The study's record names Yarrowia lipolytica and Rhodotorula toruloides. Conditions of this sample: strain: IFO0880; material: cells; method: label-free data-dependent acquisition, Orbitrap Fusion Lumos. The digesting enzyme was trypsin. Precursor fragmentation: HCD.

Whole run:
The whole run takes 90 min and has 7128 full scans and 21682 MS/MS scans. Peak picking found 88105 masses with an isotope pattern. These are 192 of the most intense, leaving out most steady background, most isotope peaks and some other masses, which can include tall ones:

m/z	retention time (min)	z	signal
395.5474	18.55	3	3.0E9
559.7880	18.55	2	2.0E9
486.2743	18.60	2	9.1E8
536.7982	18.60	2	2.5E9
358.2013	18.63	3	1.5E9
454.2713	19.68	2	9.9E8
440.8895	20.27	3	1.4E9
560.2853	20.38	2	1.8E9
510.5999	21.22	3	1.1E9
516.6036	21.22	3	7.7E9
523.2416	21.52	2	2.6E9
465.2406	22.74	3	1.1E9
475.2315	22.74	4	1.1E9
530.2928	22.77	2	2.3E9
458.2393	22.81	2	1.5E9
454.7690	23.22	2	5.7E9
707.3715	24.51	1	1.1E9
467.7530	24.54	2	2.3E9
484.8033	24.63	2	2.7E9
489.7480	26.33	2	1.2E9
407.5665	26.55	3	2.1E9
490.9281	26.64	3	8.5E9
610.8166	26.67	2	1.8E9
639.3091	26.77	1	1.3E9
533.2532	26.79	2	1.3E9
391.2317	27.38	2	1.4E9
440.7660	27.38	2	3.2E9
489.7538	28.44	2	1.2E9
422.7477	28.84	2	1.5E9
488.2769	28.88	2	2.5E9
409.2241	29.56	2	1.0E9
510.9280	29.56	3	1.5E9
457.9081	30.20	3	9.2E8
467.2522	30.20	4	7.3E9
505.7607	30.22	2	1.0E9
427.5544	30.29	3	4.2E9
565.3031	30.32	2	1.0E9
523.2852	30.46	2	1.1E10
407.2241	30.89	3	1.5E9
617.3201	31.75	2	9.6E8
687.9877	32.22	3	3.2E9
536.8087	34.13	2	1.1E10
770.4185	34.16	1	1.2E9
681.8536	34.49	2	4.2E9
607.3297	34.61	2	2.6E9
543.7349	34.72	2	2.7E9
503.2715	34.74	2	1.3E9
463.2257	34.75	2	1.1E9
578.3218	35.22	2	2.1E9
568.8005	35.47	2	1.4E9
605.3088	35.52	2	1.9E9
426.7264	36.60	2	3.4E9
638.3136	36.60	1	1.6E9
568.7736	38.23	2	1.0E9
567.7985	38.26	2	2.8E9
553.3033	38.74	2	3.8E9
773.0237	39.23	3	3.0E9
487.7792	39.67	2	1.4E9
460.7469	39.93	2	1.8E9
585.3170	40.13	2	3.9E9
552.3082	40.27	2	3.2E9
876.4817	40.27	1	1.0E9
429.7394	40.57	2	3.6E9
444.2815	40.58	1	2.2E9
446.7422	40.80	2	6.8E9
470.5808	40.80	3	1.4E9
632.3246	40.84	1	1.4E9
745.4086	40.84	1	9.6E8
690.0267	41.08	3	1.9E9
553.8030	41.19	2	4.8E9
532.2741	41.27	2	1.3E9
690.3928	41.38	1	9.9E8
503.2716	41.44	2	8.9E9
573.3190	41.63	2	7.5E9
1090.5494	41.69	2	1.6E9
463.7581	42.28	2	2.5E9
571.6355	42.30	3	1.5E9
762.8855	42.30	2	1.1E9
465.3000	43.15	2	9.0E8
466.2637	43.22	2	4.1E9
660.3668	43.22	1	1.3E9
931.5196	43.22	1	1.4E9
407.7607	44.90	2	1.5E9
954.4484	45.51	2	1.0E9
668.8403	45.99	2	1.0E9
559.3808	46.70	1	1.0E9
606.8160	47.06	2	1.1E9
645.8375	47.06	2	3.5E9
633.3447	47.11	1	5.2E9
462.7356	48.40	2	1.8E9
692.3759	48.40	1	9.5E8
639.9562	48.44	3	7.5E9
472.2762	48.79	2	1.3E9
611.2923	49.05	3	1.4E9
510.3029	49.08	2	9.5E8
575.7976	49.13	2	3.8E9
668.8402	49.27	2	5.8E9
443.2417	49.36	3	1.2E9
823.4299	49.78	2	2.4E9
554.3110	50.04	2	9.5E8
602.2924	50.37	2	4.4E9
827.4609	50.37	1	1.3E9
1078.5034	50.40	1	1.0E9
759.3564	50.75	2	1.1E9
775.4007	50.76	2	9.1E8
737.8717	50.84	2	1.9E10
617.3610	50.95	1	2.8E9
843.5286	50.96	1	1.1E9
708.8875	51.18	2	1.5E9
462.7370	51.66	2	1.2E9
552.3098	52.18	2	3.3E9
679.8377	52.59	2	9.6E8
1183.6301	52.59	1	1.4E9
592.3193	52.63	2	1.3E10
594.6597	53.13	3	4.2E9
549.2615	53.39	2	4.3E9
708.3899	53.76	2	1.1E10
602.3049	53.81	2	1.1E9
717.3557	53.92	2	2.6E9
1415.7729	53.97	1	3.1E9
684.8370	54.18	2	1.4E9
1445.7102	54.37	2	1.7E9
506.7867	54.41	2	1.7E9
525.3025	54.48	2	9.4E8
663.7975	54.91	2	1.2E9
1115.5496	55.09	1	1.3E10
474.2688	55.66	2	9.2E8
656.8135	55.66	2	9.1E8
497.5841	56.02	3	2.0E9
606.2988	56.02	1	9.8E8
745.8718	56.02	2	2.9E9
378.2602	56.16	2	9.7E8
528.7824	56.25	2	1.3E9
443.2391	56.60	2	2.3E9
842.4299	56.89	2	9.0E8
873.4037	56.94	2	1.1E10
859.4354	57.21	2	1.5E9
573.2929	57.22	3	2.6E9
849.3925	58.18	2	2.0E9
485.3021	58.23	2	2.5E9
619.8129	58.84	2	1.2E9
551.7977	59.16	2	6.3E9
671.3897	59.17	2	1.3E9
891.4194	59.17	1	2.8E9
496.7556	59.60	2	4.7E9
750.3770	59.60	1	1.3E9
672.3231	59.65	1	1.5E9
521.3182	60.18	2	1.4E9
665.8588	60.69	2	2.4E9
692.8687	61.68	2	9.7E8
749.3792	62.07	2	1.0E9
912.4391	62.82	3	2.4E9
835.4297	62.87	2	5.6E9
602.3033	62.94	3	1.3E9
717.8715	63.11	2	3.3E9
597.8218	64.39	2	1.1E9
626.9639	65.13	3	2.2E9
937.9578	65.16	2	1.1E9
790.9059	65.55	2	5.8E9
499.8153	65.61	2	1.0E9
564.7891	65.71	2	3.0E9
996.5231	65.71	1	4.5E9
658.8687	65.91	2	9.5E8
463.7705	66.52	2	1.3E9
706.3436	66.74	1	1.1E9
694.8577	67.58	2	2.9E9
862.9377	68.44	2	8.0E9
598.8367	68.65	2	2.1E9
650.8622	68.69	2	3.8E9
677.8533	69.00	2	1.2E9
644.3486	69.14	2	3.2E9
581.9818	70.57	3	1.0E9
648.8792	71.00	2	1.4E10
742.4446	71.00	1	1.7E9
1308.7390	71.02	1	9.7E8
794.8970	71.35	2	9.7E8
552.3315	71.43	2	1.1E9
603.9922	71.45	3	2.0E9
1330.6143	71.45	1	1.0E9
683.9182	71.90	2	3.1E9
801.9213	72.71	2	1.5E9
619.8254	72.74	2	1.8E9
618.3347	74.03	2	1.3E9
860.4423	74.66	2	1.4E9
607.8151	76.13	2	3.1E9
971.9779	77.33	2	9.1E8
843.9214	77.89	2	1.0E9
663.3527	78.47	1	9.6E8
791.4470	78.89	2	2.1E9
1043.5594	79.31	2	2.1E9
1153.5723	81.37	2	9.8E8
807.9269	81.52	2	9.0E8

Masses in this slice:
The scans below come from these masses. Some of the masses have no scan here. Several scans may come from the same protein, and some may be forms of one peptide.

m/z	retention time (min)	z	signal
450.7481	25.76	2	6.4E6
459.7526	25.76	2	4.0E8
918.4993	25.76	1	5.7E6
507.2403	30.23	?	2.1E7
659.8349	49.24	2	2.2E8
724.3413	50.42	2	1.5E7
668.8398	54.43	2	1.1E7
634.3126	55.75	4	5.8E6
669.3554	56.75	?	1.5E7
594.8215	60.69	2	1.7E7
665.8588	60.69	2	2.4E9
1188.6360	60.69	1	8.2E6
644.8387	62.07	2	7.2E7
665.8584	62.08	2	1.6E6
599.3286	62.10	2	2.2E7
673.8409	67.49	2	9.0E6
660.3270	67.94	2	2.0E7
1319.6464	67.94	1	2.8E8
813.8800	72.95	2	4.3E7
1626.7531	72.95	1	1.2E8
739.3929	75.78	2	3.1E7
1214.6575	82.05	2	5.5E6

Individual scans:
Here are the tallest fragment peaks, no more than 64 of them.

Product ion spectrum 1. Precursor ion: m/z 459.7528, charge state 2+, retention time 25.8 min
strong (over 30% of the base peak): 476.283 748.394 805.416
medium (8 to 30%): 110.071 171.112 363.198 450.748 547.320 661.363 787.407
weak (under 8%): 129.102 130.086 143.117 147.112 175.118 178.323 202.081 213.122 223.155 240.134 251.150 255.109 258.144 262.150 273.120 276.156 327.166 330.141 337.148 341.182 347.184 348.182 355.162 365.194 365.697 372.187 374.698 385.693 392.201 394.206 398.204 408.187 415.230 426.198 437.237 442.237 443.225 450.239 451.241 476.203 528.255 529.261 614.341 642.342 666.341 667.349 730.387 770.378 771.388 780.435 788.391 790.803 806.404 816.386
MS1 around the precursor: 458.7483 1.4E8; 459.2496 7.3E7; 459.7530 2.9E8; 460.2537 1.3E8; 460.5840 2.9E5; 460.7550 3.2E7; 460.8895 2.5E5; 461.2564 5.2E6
Assigned peaks: y1 at 175.118, y2 at 262.150, y3 at 363.198, y4 at 476.283, y5 at 547.320, y6 at 661.363, y7 at 748.394, y7^2 at 374.698, y8 at 805.416, b2 at 171.112, b3 at 258.144, b4 at 372.187, b5 at 443.225, y7-H2O at 730.387, y7-H2O^2 at 365.697, y8-H2O at 787.407, y8-NH3 at 788.391, y8-H2O^2 at 394.206, b3-H2O at 240.134, b4-NH3 at 355.162, b5-NH3 at 426.198, a2 at 143.117, a5 at 415.230, p-H2O^2 at 450.748, p-NH3^2 at 451.241, internal SN at 202.081, internal SNA-H2O at 255.109, internal SNA at 273.120, internal GSNA at 330.141
Sequence: IGSNALTSR (99%)
Source protein: glycine hydroxymethyltransferase (FGENESH: predicted gene_10.321, A0A0K3CKY5)
Looks chimeric with: HLNYLEK (2+, m/z 458.75): y1 at 147.112, b2 at 251.150, y2 at 276.156, b3 at 365.194, b4 at 528.255, y5 at 666.341, b6 at 770.378

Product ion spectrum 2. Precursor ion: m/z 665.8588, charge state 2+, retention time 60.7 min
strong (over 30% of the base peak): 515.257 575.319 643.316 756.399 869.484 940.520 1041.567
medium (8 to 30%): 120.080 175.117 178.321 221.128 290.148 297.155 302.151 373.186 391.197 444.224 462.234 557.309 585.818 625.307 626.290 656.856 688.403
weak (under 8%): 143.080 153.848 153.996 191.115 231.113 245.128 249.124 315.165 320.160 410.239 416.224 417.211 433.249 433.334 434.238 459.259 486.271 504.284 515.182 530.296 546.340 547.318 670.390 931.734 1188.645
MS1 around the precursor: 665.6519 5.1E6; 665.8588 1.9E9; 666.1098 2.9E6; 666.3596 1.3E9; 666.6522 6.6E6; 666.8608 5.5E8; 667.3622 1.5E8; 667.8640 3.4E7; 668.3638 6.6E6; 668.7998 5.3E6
Assigned peaks: y1 at 175.117, y4 at 515.257, y5 at 643.316, y6 at 756.399, y7 at 869.484, y8 at 940.520, y10 at 1188.645, b2 at 143.080, b3 at 290.148, b4 at 391.197, b5 at 462.234, b6 at 575.319, b7 at 688.403, b10 at 1041.567, y5-H2O at 625.307, y5-NH3 at 626.290, y10-H2O^2 at 585.818, b4-H2O at 373.186, b5-H2O at 444.224, b6-H2O at 557.309, b7-H2O at 670.390, a5 at 434.238, p-H2O^2 at 656.856, internal FT-CO at 221.128, internal FT-H2O at 231.113, internal FT at 249.124, internal AFT-H2O at 302.151, internal AFT at 320.160, F immonium at 120.080
Sequence: AAFTALIQPQDR (99%)
Source protein: glycine hydroxymethyltransferase (FGENESH: predicted gene_10.321, A0A0K3CKY5)

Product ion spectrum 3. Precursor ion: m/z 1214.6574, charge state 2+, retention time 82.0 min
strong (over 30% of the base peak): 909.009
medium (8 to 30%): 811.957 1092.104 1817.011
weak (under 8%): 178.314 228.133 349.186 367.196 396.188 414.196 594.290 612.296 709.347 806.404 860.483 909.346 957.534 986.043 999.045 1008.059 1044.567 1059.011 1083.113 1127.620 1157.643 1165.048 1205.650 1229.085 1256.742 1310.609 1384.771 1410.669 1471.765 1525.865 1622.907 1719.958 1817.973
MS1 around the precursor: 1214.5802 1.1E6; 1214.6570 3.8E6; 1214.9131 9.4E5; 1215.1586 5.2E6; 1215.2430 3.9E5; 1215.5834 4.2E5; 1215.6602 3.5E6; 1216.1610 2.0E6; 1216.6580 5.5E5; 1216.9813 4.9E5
Assigned peaks: y8 at 860.483, y9 at 957.534, y10 at 1044.567, y11 at 1157.643, y15 at 1525.865, y16 at 1622.907, y16^2 at 811.957, y17 at 1719.958, y18 at 1817.011, y18^2 at 909.009, y20^2 at 1008.059, y22^2 at 1092.104, y23^2 at 1127.620, b5 at 414.196, b7 at 612.296, b8 at 709.347, b9 at 806.404, b16 at 1471.765, y20-H2O^2 at 999.045, b5-H2O at 396.188, b7-H2O at 594.290, p-H2O^2 at 1205.650, internal PAPT at 367.196
Sequence: SSAPAPTPPPPTAVISPELTAAISR (99%)
Source protein: Uncharacterized protein (FGENESH: predicted gene_17.88, A0A0K3CP33)

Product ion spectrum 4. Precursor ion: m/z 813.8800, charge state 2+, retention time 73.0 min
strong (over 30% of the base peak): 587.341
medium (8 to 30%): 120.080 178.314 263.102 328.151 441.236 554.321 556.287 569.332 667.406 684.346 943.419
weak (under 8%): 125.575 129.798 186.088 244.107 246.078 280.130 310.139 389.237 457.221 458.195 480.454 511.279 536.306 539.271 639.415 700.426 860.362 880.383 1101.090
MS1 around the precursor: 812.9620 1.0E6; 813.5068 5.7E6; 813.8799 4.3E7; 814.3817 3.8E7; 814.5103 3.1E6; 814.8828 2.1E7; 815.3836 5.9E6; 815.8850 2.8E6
Assigned peaks: y2 at 280.130, y9 at 943.419, b2 at 244.107, b4 at 457.221, b5 at 556.287, b6 at 684.346, y2-NH3 at 263.102, F immonium at 120.080
Sequence: WGVNVQPYSGSTANF (90%)
Source protein: glycine hydroxymethyltransferase (FGENESH: predicted gene_10.321, A0A0K3CKY5)

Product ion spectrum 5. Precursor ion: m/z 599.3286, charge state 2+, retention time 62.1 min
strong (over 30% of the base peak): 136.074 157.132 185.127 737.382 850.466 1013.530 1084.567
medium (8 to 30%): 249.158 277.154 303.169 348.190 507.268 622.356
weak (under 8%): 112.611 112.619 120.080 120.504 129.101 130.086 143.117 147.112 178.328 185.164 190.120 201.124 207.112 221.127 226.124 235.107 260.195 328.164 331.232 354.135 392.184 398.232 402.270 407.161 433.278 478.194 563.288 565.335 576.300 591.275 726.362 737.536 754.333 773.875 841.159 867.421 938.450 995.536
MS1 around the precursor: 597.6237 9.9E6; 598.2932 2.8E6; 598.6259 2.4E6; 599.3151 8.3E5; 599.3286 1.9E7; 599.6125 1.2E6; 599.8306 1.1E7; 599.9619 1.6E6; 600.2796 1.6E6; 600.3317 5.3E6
Assigned peaks: y1 at 147.112, y2 at 260.195, y3 at 331.232, y4 at 402.270, y5 at 565.335, y6 at 622.356, y7 at 737.382, y8 at 850.466, y9 at 1013.530, y9^2 at 507.268, y10 at 1084.567, b2 at 185.127, b3 at 348.190, b5 at 576.300, b8 at 867.421, b9 at 938.450, y1-H2O at 129.101, y1-NH3 at 130.086, y6-NH3^2 at 303.169, a2 at 157.132, internal AY-CO at 207.112, internal AY at 235.107, internal YL-CO at 249.158, internal YL at 277.154, Y immonium at 136.074
Sequence: IAYLDGYAALK (99%)
Source protein: BY PROTMAP: gi|472582581|gb|EMS20259.1| pentatricopeptide repeat protein [Rhodosporidium toruloides NP11] (FGENESH: predicted gene_5.372, A0A0K3CIC4)

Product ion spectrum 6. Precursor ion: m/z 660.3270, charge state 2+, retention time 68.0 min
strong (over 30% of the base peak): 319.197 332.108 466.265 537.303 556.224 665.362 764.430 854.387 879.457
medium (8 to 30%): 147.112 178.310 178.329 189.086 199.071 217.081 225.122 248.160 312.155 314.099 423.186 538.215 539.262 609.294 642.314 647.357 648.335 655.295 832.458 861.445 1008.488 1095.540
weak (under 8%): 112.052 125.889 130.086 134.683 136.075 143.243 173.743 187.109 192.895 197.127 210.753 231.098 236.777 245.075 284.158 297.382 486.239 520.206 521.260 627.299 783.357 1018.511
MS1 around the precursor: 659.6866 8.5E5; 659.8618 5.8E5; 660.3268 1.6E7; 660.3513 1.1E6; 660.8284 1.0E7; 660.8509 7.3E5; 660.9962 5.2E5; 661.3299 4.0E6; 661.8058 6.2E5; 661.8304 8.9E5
Assigned peaks: y1 at 147.112, y2 at 248.160, y3 at 319.197, y4 at 466.265, y5 at 537.303, y6 at 665.362, y7 at 764.430, y8 at 879.457, y10 at 1095.540, b2 at 225.122, b3 at 312.155, b5 at 556.224, b6 at 655.295, b7 at 783.357, b8 at 854.387, y1-NH3 at 130.086, y6-H2O at 647.357, y6-NH3 at 648.335, y8-H2O at 861.445, y10-H2O^2 at 539.262, b4-H2O at 423.186, b5-H2O at 538.215, a2 at 197.127, a3 at 284.158, a6 at 627.299, internal SE-CO at 189.086, internal SE-H2O at 199.071, internal SE at 217.081, internal ED at 245.075, internal SED-H2O at 314.099, internal SED at 332.108
Sequence: (pyro)-QLSEDVQAFATK (99%)
Source protein: glycine hydroxymethyltransferase (FGENESH: predicted gene_10.321, A0A0K3CKY5)

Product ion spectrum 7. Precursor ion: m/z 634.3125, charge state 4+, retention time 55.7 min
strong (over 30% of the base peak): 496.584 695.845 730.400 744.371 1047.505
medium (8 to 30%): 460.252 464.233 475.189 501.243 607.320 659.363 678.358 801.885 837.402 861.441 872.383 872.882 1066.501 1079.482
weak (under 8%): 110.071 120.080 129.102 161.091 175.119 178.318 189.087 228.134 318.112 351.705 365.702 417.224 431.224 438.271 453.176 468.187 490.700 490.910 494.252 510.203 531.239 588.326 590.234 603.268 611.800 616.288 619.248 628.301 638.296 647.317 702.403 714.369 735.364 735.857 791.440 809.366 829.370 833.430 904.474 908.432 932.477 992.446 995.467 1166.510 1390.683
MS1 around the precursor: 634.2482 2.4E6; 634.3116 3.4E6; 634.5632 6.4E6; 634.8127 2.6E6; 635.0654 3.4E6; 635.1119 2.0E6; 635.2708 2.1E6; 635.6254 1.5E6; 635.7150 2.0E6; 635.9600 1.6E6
Assigned peaks: y1 at 175.119, y4 at 501.243, y5 at 638.296, y7 at 809.366, y8 at 908.432, y9 at 995.467, y10 at 1066.501, y12^2 at 611.800, y13^2 at 647.317, y14 at 1390.683, y14^2 at 695.845, y14^3 at 464.233, y15^2 at 744.371, y15^3 at 496.584, y16^2 at 801.885, y17^2 at 837.402, b5 at 588.326, b6 at 659.363, b7 at 730.400, b7^2 at 365.702, b8 at 861.441, b8^2 at 431.224, b9 at 932.477, b10 at 1047.505, y15-H2O^2 at 735.364, y15-NH3^2 at 735.857, a7 at 702.403, internal AGV at 228.134, internal MAD at 318.112, H immonium at 110.071, F immonium at 120.080
Sequence: ARNVFAAMADPPAGVASVGNHPNDR (99%)
Source protein: BY PROTMAP: gi|472582581|gb|EMS20259.1| pentatricopeptide repeat protein [Rhodosporidium toruloides NP11] (FGENESH: predicted gene_5.372, A0A0K3CIC4)

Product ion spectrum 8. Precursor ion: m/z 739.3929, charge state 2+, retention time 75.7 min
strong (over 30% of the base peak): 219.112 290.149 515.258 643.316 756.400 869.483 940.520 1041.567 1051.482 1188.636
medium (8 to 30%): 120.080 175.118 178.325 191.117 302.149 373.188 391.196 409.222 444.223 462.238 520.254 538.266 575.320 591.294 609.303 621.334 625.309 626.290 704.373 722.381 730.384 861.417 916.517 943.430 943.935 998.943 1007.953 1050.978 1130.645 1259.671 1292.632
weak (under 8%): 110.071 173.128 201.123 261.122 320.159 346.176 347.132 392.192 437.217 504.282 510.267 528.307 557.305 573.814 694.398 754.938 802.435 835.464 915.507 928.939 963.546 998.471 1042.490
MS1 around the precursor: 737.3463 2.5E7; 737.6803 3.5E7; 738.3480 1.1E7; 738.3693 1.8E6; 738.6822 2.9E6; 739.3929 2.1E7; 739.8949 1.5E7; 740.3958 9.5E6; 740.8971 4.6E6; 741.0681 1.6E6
Relative to scan 2, this peptide measures about 147.07 Da heavier. Shared peaks include that scan's y1, y4, y5, y6, y7 and y8. Moved by the same mass: that scan's b2 to 290.149 (b3 here), b3 to 437.217 (b4 here), b4 to 538.266 (b5 here), b5 to 609.303 (b6 here), b6 to 722.381 (b7 here).
Assigned peaks: y1 at 175.118, y4 at 515.258, y5 at 643.316, y6 at 756.400, y7 at 869.483, y8 at 940.520, y9 at 1041.567, y11 at 1259.671, b2 at 219.112, b3 at 290.149, b4 at 437.217, b5 at 538.266, b6 at 609.303, b7 at 722.381, b8 at 835.464, b11 at 1188.636, y5-H2O at 625.309, y5-NH3 at 626.290, y11-H2O^2 at 621.334, b5-H2O at 520.254, b6-H2O at 591.294, b7-H2O at 704.373, a2 at 191.117, a4 at 409.222, a5 at 510.267, p-H2O^2 at 730.384, internal AFT-H2O at 302.149, internal AFT at 320.159, internal AAFT at 391.196, F immonium at 120.080
Sequence: FAAFTALIQPQDR (99%)
Source protein: glycine hydroxymethyltransferase (FGENESH: predicted gene_10.321, A0A0K3CKY5)

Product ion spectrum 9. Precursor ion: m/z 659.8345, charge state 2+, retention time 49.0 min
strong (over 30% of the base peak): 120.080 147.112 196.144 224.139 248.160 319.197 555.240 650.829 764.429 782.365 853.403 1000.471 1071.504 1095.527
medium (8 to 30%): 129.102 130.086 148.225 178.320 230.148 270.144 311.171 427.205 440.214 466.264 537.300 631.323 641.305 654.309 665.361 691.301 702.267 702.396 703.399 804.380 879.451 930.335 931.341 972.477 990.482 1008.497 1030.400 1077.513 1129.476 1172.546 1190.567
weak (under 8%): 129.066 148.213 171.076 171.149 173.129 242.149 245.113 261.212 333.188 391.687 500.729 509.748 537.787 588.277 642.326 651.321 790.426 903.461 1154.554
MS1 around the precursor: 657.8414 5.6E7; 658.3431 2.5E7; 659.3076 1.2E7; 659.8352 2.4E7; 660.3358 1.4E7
Assigned peaks: y1 at 147.112, y2 at 248.160, y3 at 319.197, y4 at 466.264, y5 at 537.300, y6 at 665.361, y6^2 at 333.188, y7 at 764.429, y8 at 879.451, y9 at 1008.497, y10 at 1077.513, b2 at 242.149, b3 at 311.171, b4 at 440.214, b5 at 555.240, b6 at 654.309, b7 at 782.365, b8 at 853.403, b9 at 1000.471, b10 at 1071.504, b11 at 1172.546, y1-H2O at 129.102, y1-NH3 at 130.086, y2-H2O at 230.148, y9-H2O at 990.482, b2-H2O at 224.139, b11-H2O at 1154.554, a9 at 972.477, p-H2O^2 at 650.829, p-NH3^2 at 651.321, F immonium at 120.080
Sequence: QLS(-h2o)EDVQAFATK (40%); or QLSE(-h2o)DVQAFATK (40%)
Source protein: glycine hydroxymethyltransferase (FGENESH: predicted gene_10.321, A0A0K3CKY5), if the peptide is right

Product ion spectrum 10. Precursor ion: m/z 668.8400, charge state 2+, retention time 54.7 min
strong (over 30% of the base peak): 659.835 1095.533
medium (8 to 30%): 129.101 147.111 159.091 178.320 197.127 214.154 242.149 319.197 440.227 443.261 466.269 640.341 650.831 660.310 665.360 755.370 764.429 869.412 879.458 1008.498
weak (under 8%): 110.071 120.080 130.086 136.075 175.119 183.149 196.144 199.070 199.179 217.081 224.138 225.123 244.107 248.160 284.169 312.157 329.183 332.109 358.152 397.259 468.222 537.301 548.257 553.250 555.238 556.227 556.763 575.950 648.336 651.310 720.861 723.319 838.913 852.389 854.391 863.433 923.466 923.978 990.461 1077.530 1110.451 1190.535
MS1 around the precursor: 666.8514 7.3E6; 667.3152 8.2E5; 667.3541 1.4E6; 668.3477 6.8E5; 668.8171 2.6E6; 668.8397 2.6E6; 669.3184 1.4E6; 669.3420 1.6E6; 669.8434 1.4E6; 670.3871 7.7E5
Compared with scan 6, this peptide measures about 17.03 Da heavier. Recurring here: that scan's y2, y3, y4, y5, y6, y7, y8 and y10. Moved by the same mass: that scan's b2 to 242.149, b3 to 329.183.
Assigned peaks: y1 at 147.111, y2 at 248.160, y3 at 319.197, y4 at 466.269, y5 at 537.301, y6 at 665.360, y7 at 764.429, y8 at 879.458, y8^2 at 440.227, y9 at 1008.498, y10 at 1095.533, b2 at 242.149, b3 at 329.183, y1-H2O at 129.101, y1-NH3 at 130.086, y6-NH3 at 648.336, y10-H2O at 1077.530, b2-H2O at 224.138, b2-NH3 at 225.123, b3-NH3 at 312.157, b5-H2O at 555.238, b5-NH3 at 556.227, b8-NH3 at 854.391, a2 at 214.154, p-H2O^2 at 659.835, internal SE-H2O at 199.070, internal SE at 217.081, internal SED at 332.109, F immonium at 120.080
Sequence: QLSEDVQAFATK (99%)
Source protein: glycine hydroxymethyltransferase (FGENESH: predicted gene_10.321, A0A0K3CKY5)

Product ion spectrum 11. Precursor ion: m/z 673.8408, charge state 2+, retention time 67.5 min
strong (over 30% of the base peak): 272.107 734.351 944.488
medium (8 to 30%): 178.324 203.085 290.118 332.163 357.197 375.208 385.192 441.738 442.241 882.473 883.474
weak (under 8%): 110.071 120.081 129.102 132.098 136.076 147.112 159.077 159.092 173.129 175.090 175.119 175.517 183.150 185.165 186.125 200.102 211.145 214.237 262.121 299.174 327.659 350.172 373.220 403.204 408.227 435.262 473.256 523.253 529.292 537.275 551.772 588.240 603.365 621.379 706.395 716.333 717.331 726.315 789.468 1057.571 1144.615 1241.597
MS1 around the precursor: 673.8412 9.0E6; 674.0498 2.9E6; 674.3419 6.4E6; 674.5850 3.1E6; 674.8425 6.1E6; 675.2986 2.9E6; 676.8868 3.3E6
Assigned peaks: y1 at 147.112, y3 at 408.227, y4 at 523.253, y6 at 734.351, y8 at 944.488, y9 at 1057.571, y9^2 at 529.292, y10 at 1144.615, b2 at 203.085, b3 at 290.118, b4 at 403.204, y1-H2O at 129.102, y6-H2O at 716.333, y6-NH3 at 717.331, b3-H2O at 272.107, b4-H2O at 385.192, a2 at 175.090, a3 at 262.121, a4 at 375.208, internal AS at 159.077, internal IP-CO at 183.150, internal IP at 211.145, internal PNDFN at 588.240, F immonium at 120.081
Sequence: MASIPIPNDFNK (99%)
Source protein: glycine hydroxymethyltransferase (FGENESH: predicted gene_10.321, A0A0K3CKY5)

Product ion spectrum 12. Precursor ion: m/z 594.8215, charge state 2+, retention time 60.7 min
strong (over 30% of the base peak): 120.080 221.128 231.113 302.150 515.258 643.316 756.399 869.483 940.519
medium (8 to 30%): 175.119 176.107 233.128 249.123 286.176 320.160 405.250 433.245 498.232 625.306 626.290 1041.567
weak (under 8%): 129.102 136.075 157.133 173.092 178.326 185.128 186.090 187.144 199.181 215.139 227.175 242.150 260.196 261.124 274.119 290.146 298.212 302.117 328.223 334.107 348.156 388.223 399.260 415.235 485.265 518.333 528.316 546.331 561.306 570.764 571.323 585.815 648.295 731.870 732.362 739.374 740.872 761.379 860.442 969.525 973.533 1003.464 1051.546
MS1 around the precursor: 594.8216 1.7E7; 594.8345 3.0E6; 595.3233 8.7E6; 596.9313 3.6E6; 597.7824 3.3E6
Relative to scan 2, the neutral mass is about 142.07 Da lighter. The two peak together, so the shorter may have broken off the longer in the ion source. Recurring here: scan 2's y1, y4, y5, y6, y7 and y8. Moved by the same mass: that scan's b4 to 249.123 (b2 here), b5 to 320.160 (b3 here), b6 to 433.245 (b4 here), b7 to 546.331 (b5 here).
Assigned peaks: y1 at 175.119, y2 at 290.146, y4 at 515.258, y5 at 643.316, y6 at 756.399, y7 at 869.483, y8 at 940.519, y9 at 1041.567, b2 at 249.123, b3 at 320.160, b4 at 433.245, b5 at 546.331, y4-NH3 at 498.232, y5-H2O at 625.306, y5-NH3 at 626.290, y6-NH3 at 739.374, b2-H2O at 231.113, b3-H2O at 302.150, b4-H2O at 415.235, b5-H2O at 528.316, a2 at 221.128, a4 at 405.250, a5 at 518.333, p-H2O^2 at 585.815, internal AL-CO at 157.133, internal TA at 173.092, internal AL at 185.128, internal LI-CO at 199.181, internal LI at 227.175, internal IQ at 242.150, internal TAL at 286.176, internal ALI at 298.212, internal TALI at 399.260, F immonium at 120.080
Sequence: FTALIQPQDR (99%)
Source protein: glycine hydroxymethyltransferase (FGENESH: predicted gene_10.321, A0A0K3CKY5)

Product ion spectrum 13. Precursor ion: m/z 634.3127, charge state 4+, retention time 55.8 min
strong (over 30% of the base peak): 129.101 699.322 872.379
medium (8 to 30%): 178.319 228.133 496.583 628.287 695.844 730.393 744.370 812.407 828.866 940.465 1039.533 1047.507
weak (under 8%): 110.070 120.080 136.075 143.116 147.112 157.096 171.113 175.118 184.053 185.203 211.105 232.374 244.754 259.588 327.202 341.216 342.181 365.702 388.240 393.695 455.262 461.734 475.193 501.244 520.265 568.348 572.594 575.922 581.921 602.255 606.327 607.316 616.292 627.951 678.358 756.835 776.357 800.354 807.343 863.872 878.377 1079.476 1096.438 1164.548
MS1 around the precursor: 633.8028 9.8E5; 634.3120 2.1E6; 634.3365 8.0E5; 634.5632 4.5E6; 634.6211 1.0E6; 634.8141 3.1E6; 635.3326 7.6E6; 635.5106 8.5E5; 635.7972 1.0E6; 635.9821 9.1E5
The same precursor as scan 7 and at about the same time. Shared peaks include that scan's b7, b7^2, b10, y1, y4, y14^2, y15^2 and y15^3.
Assigned peaks: y1 at 175.118, y4 at 501.244, y14^2 at 695.844, y15^2 at 744.370, y15^3 at 496.583, b7 at 730.393, b7^2 at 365.702, b10 at 1047.507, b20-NH3^2 at 940.465, internal AGV at 228.133, H immonium at 110.070, F immonium at 120.080
Sequence: ARNVFAAMADPPAGVASVGNHPNDR (60%)
Source protein: BY PROTMAP: gi|472582581|gb|EMS20259.1| pentatricopeptide repeat protein [Rhodosporidium toruloides NP11] (FGENESH: predicted gene_5.372, A0A0K3CIC4), if the peptide is right

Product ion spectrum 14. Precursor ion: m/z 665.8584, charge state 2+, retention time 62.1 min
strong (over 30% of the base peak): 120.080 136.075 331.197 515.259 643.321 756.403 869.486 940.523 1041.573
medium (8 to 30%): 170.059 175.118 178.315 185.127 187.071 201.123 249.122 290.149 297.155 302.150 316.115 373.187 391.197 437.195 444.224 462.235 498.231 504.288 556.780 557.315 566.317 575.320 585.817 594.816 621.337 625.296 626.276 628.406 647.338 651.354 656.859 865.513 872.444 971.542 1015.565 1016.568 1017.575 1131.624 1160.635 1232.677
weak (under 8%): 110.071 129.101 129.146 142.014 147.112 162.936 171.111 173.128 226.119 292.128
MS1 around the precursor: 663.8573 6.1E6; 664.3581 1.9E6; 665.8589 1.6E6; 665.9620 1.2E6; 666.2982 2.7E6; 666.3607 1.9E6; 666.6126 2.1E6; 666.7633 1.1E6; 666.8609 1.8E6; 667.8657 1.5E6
Same precursor as scan 2. The peaks in common include scan 2's b6, b10, y1, y4, y5, y6, y7 and y8.
Assigned peaks: y1 at 175.118, y4 at 515.259, y5 at 643.321, y6 at 756.403, y7 at 869.486, y8 at 940.523, y10^2 at 594.816, b3 at 290.149, b4 at 391.197, b5 at 462.235, b6 at 575.320, b10 at 1041.573, y4-NH3 at 498.231, y10-H2O^2 at 585.817, y11-H2O^2 at 621.337, b4-H2O at 373.187, b5-H2O at 444.224, b6-H2O at 557.315, p-H2O^2 at 656.859, internal AL at 185.127, internal QP at 226.119, internal FT at 249.122, F immonium at 120.080
Sequence: AAFTALIQPQDR (99%)
Source protein: glycine hydroxymethyltransferase (FGENESH: predicted gene_10.321, A0A0K3CKY5)

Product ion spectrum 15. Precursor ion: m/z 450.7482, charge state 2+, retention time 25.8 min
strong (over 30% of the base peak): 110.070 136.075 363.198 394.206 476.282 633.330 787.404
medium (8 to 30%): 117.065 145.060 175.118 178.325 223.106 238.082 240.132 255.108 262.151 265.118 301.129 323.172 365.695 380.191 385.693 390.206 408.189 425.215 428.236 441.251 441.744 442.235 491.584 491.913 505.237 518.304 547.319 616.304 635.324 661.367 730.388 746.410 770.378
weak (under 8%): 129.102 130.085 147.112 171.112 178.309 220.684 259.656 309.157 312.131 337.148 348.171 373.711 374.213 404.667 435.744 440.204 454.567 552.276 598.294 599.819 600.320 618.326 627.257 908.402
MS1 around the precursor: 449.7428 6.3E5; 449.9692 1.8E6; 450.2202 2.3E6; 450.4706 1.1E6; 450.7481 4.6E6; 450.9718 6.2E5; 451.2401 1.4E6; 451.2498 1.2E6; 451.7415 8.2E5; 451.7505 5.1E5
Against scan 1, this peptide measures about 18.01 Da lighter. Shared peaks include that scan's b2, y1, y2, y3, y4, y5 and y6. Moved by the same mass, divided by the ion's charge: scan 1's b3 to 240.132, b5 to 425.215, y7 to 730.388, y7^2 to 365.695, y8 to 787.404.
Assigned peaks: y1 at 175.118, y2 at 262.151, y3 at 363.198, y4 at 476.282, y5 at 547.319, y6 at 661.367, y7 at 730.388, y7^2 at 365.695, y8 at 787.404, y8^2 at 394.206, b2 at 171.112, b3 at 240.132, b5 at 425.215, y8-NH3 at 770.378, y8-NH3^2 at 385.693, b4-NH3 at 337.148, b5-NH3 at 408.189, p-H2O^2 at 441.744, p-NH3^2 at 442.235, internal S(-h2o)NA at 255.108, internal GS(-h2o)NA at 312.131
Sequence: IGS(-h2o)NALTSR (90%)
Source protein: glycine hydroxymethyltransferase (FGENESH: predicted gene_10.321, A0A0K3CKY5)

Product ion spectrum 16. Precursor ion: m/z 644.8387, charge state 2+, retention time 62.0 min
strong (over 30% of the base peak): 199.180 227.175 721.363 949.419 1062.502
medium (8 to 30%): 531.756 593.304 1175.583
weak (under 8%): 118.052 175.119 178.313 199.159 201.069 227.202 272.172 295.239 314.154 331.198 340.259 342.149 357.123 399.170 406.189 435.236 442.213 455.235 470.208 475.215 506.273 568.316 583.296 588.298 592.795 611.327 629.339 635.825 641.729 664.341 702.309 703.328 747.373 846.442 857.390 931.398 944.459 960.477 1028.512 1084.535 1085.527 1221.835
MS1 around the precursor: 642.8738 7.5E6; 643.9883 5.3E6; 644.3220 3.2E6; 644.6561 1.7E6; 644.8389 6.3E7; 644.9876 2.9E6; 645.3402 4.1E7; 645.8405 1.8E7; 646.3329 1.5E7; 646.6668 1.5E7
Assigned peaks: y1 at 175.119, y2 at 272.172, y3 at 435.236, y4 at 506.273, y5 at 593.304, y6 at 664.341, y7 at 721.363, y8 at 949.419, y8^2 at 475.215, y9 at 1062.502, y9^2 at 531.756, y10 at 1175.583, y10^2 at 588.298, b2 at 227.175, b3 at 340.259, b4 at 568.316, a2 at 199.180, internal IC(nem)-CO at 314.154, internal IC(nem) at 342.149, internal C(nem)GA at 357.123, internal IC(nem)G at 399.170, internal LIC(nem) at 455.235, internal IC(nem)GA at 470.208
Sequence: ILIC(nem)GASAYPR (99%)
Source protein: glycine hydroxymethyltransferase (FGENESH: predicted gene_10.321, A0A0K3CKY5)

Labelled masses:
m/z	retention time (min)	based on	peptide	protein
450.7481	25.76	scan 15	IGS(-h2o)NALTSR	glycine hydroxymethyltransferase (A0A0K3CKY5)
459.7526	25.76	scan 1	IGSNALTSR	glycine hydroxymethyltransferase (A0A0K3CKY5)
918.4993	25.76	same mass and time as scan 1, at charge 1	IGSNALTSR	glycine hydroxymethyltransferase (A0A0K3CKY5)
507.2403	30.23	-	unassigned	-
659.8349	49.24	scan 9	QLS(-h2o)EDVQAFATK (only a guess)	glycine hydroxymethyltransferase (A0A0K3CKY5), if the peptide is right
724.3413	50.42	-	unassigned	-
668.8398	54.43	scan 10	QLSEDVQAFATK	glycine hydroxymethyltransferase (A0A0K3CKY5)
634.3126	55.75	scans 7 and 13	ARNVFAAMADPPAGVASVGNHPNDR	BY PROTMAP: gi|472582581|gb|EMS20259.1| pentatricopeptide repeat protein [Rhodosporidium toruloides NP11] (A0A0K3CIC4)
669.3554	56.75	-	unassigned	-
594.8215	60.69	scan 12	FTALIQPQDR	glycine hydroxymethyltransferase (A0A0K3CKY5)
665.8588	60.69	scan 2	AAFTALIQPQDR	glycine hydroxymethyltransferase (A0A0K3CKY5)
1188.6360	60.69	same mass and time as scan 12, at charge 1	FTALIQPQDR	glycine hydroxymethyltransferase (A0A0K3CKY5)
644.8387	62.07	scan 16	ILIC(nem)GASAYPR	glycine hydroxymethyltransferase (A0A0K3CKY5)
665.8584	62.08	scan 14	AAFTALIQPQDR	glycine hydroxymethyltransferase (A0A0K3CKY5)
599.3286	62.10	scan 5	IAYLDGYAALK	BY PROTMAP: gi|472582581|gb|EMS20259.1| pentatricopeptide repeat protein [Rhodosporidium toruloides NP11] (A0A0K3CIC4)
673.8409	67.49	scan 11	MASIPIPNDFNK	glycine hydroxymethyltransferase (A0A0K3CKY5)
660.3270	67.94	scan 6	(pyro)-QLSEDVQAFATK	glycine hydroxymethyltransferase (A0A0K3CKY5)
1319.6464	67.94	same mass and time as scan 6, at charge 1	(pyro)-QLSEDVQAFATK	glycine hydroxymethyltransferase (A0A0K3CKY5)
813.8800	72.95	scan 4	WGVNVQPYSGSTANF	glycine hydroxymethyltransferase (A0A0K3CKY5)
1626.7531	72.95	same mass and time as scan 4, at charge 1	WGVNVQPYSGSTANF	glycine hydroxymethyltransferase (A0A0K3CKY5)
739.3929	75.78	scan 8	FAAFTALIQPQDR	glycine hydroxymethyltransferase (A0A0K3CKY5)
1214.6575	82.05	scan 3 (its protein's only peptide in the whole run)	SSAPAPTPPPPTAVISPELTAAISR	Uncharacterized protein (A0A0K3CP33) (rests on one peptide)

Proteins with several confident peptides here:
- Scans 1, 2, 4, 6, 8, 10, 11, 12, 14, 15 and 16: 8 peptides of glycine hydroxymethyltransferase (FGENESH: predicted gene_10.321, A0A0K3CKY5). These scans cover residues 1-12, 103-129, 189-199, 384-392 and 444-455 of its 471 residues. Scan 9 may belong here too.
- Scans 5 and 7: 2 peptides of BY PROTMAP: gi|472582581|gb|EMS20259.1| pentatricopeptide repeat protein [Rhodosporidium toruloides NP11] (FGENESH: predicted gene_5.372, A0A0K3CIC4). These scans cover residues 1216-1226 and 1554-1578 of its 1658 residues. Scan 13 may belong here too.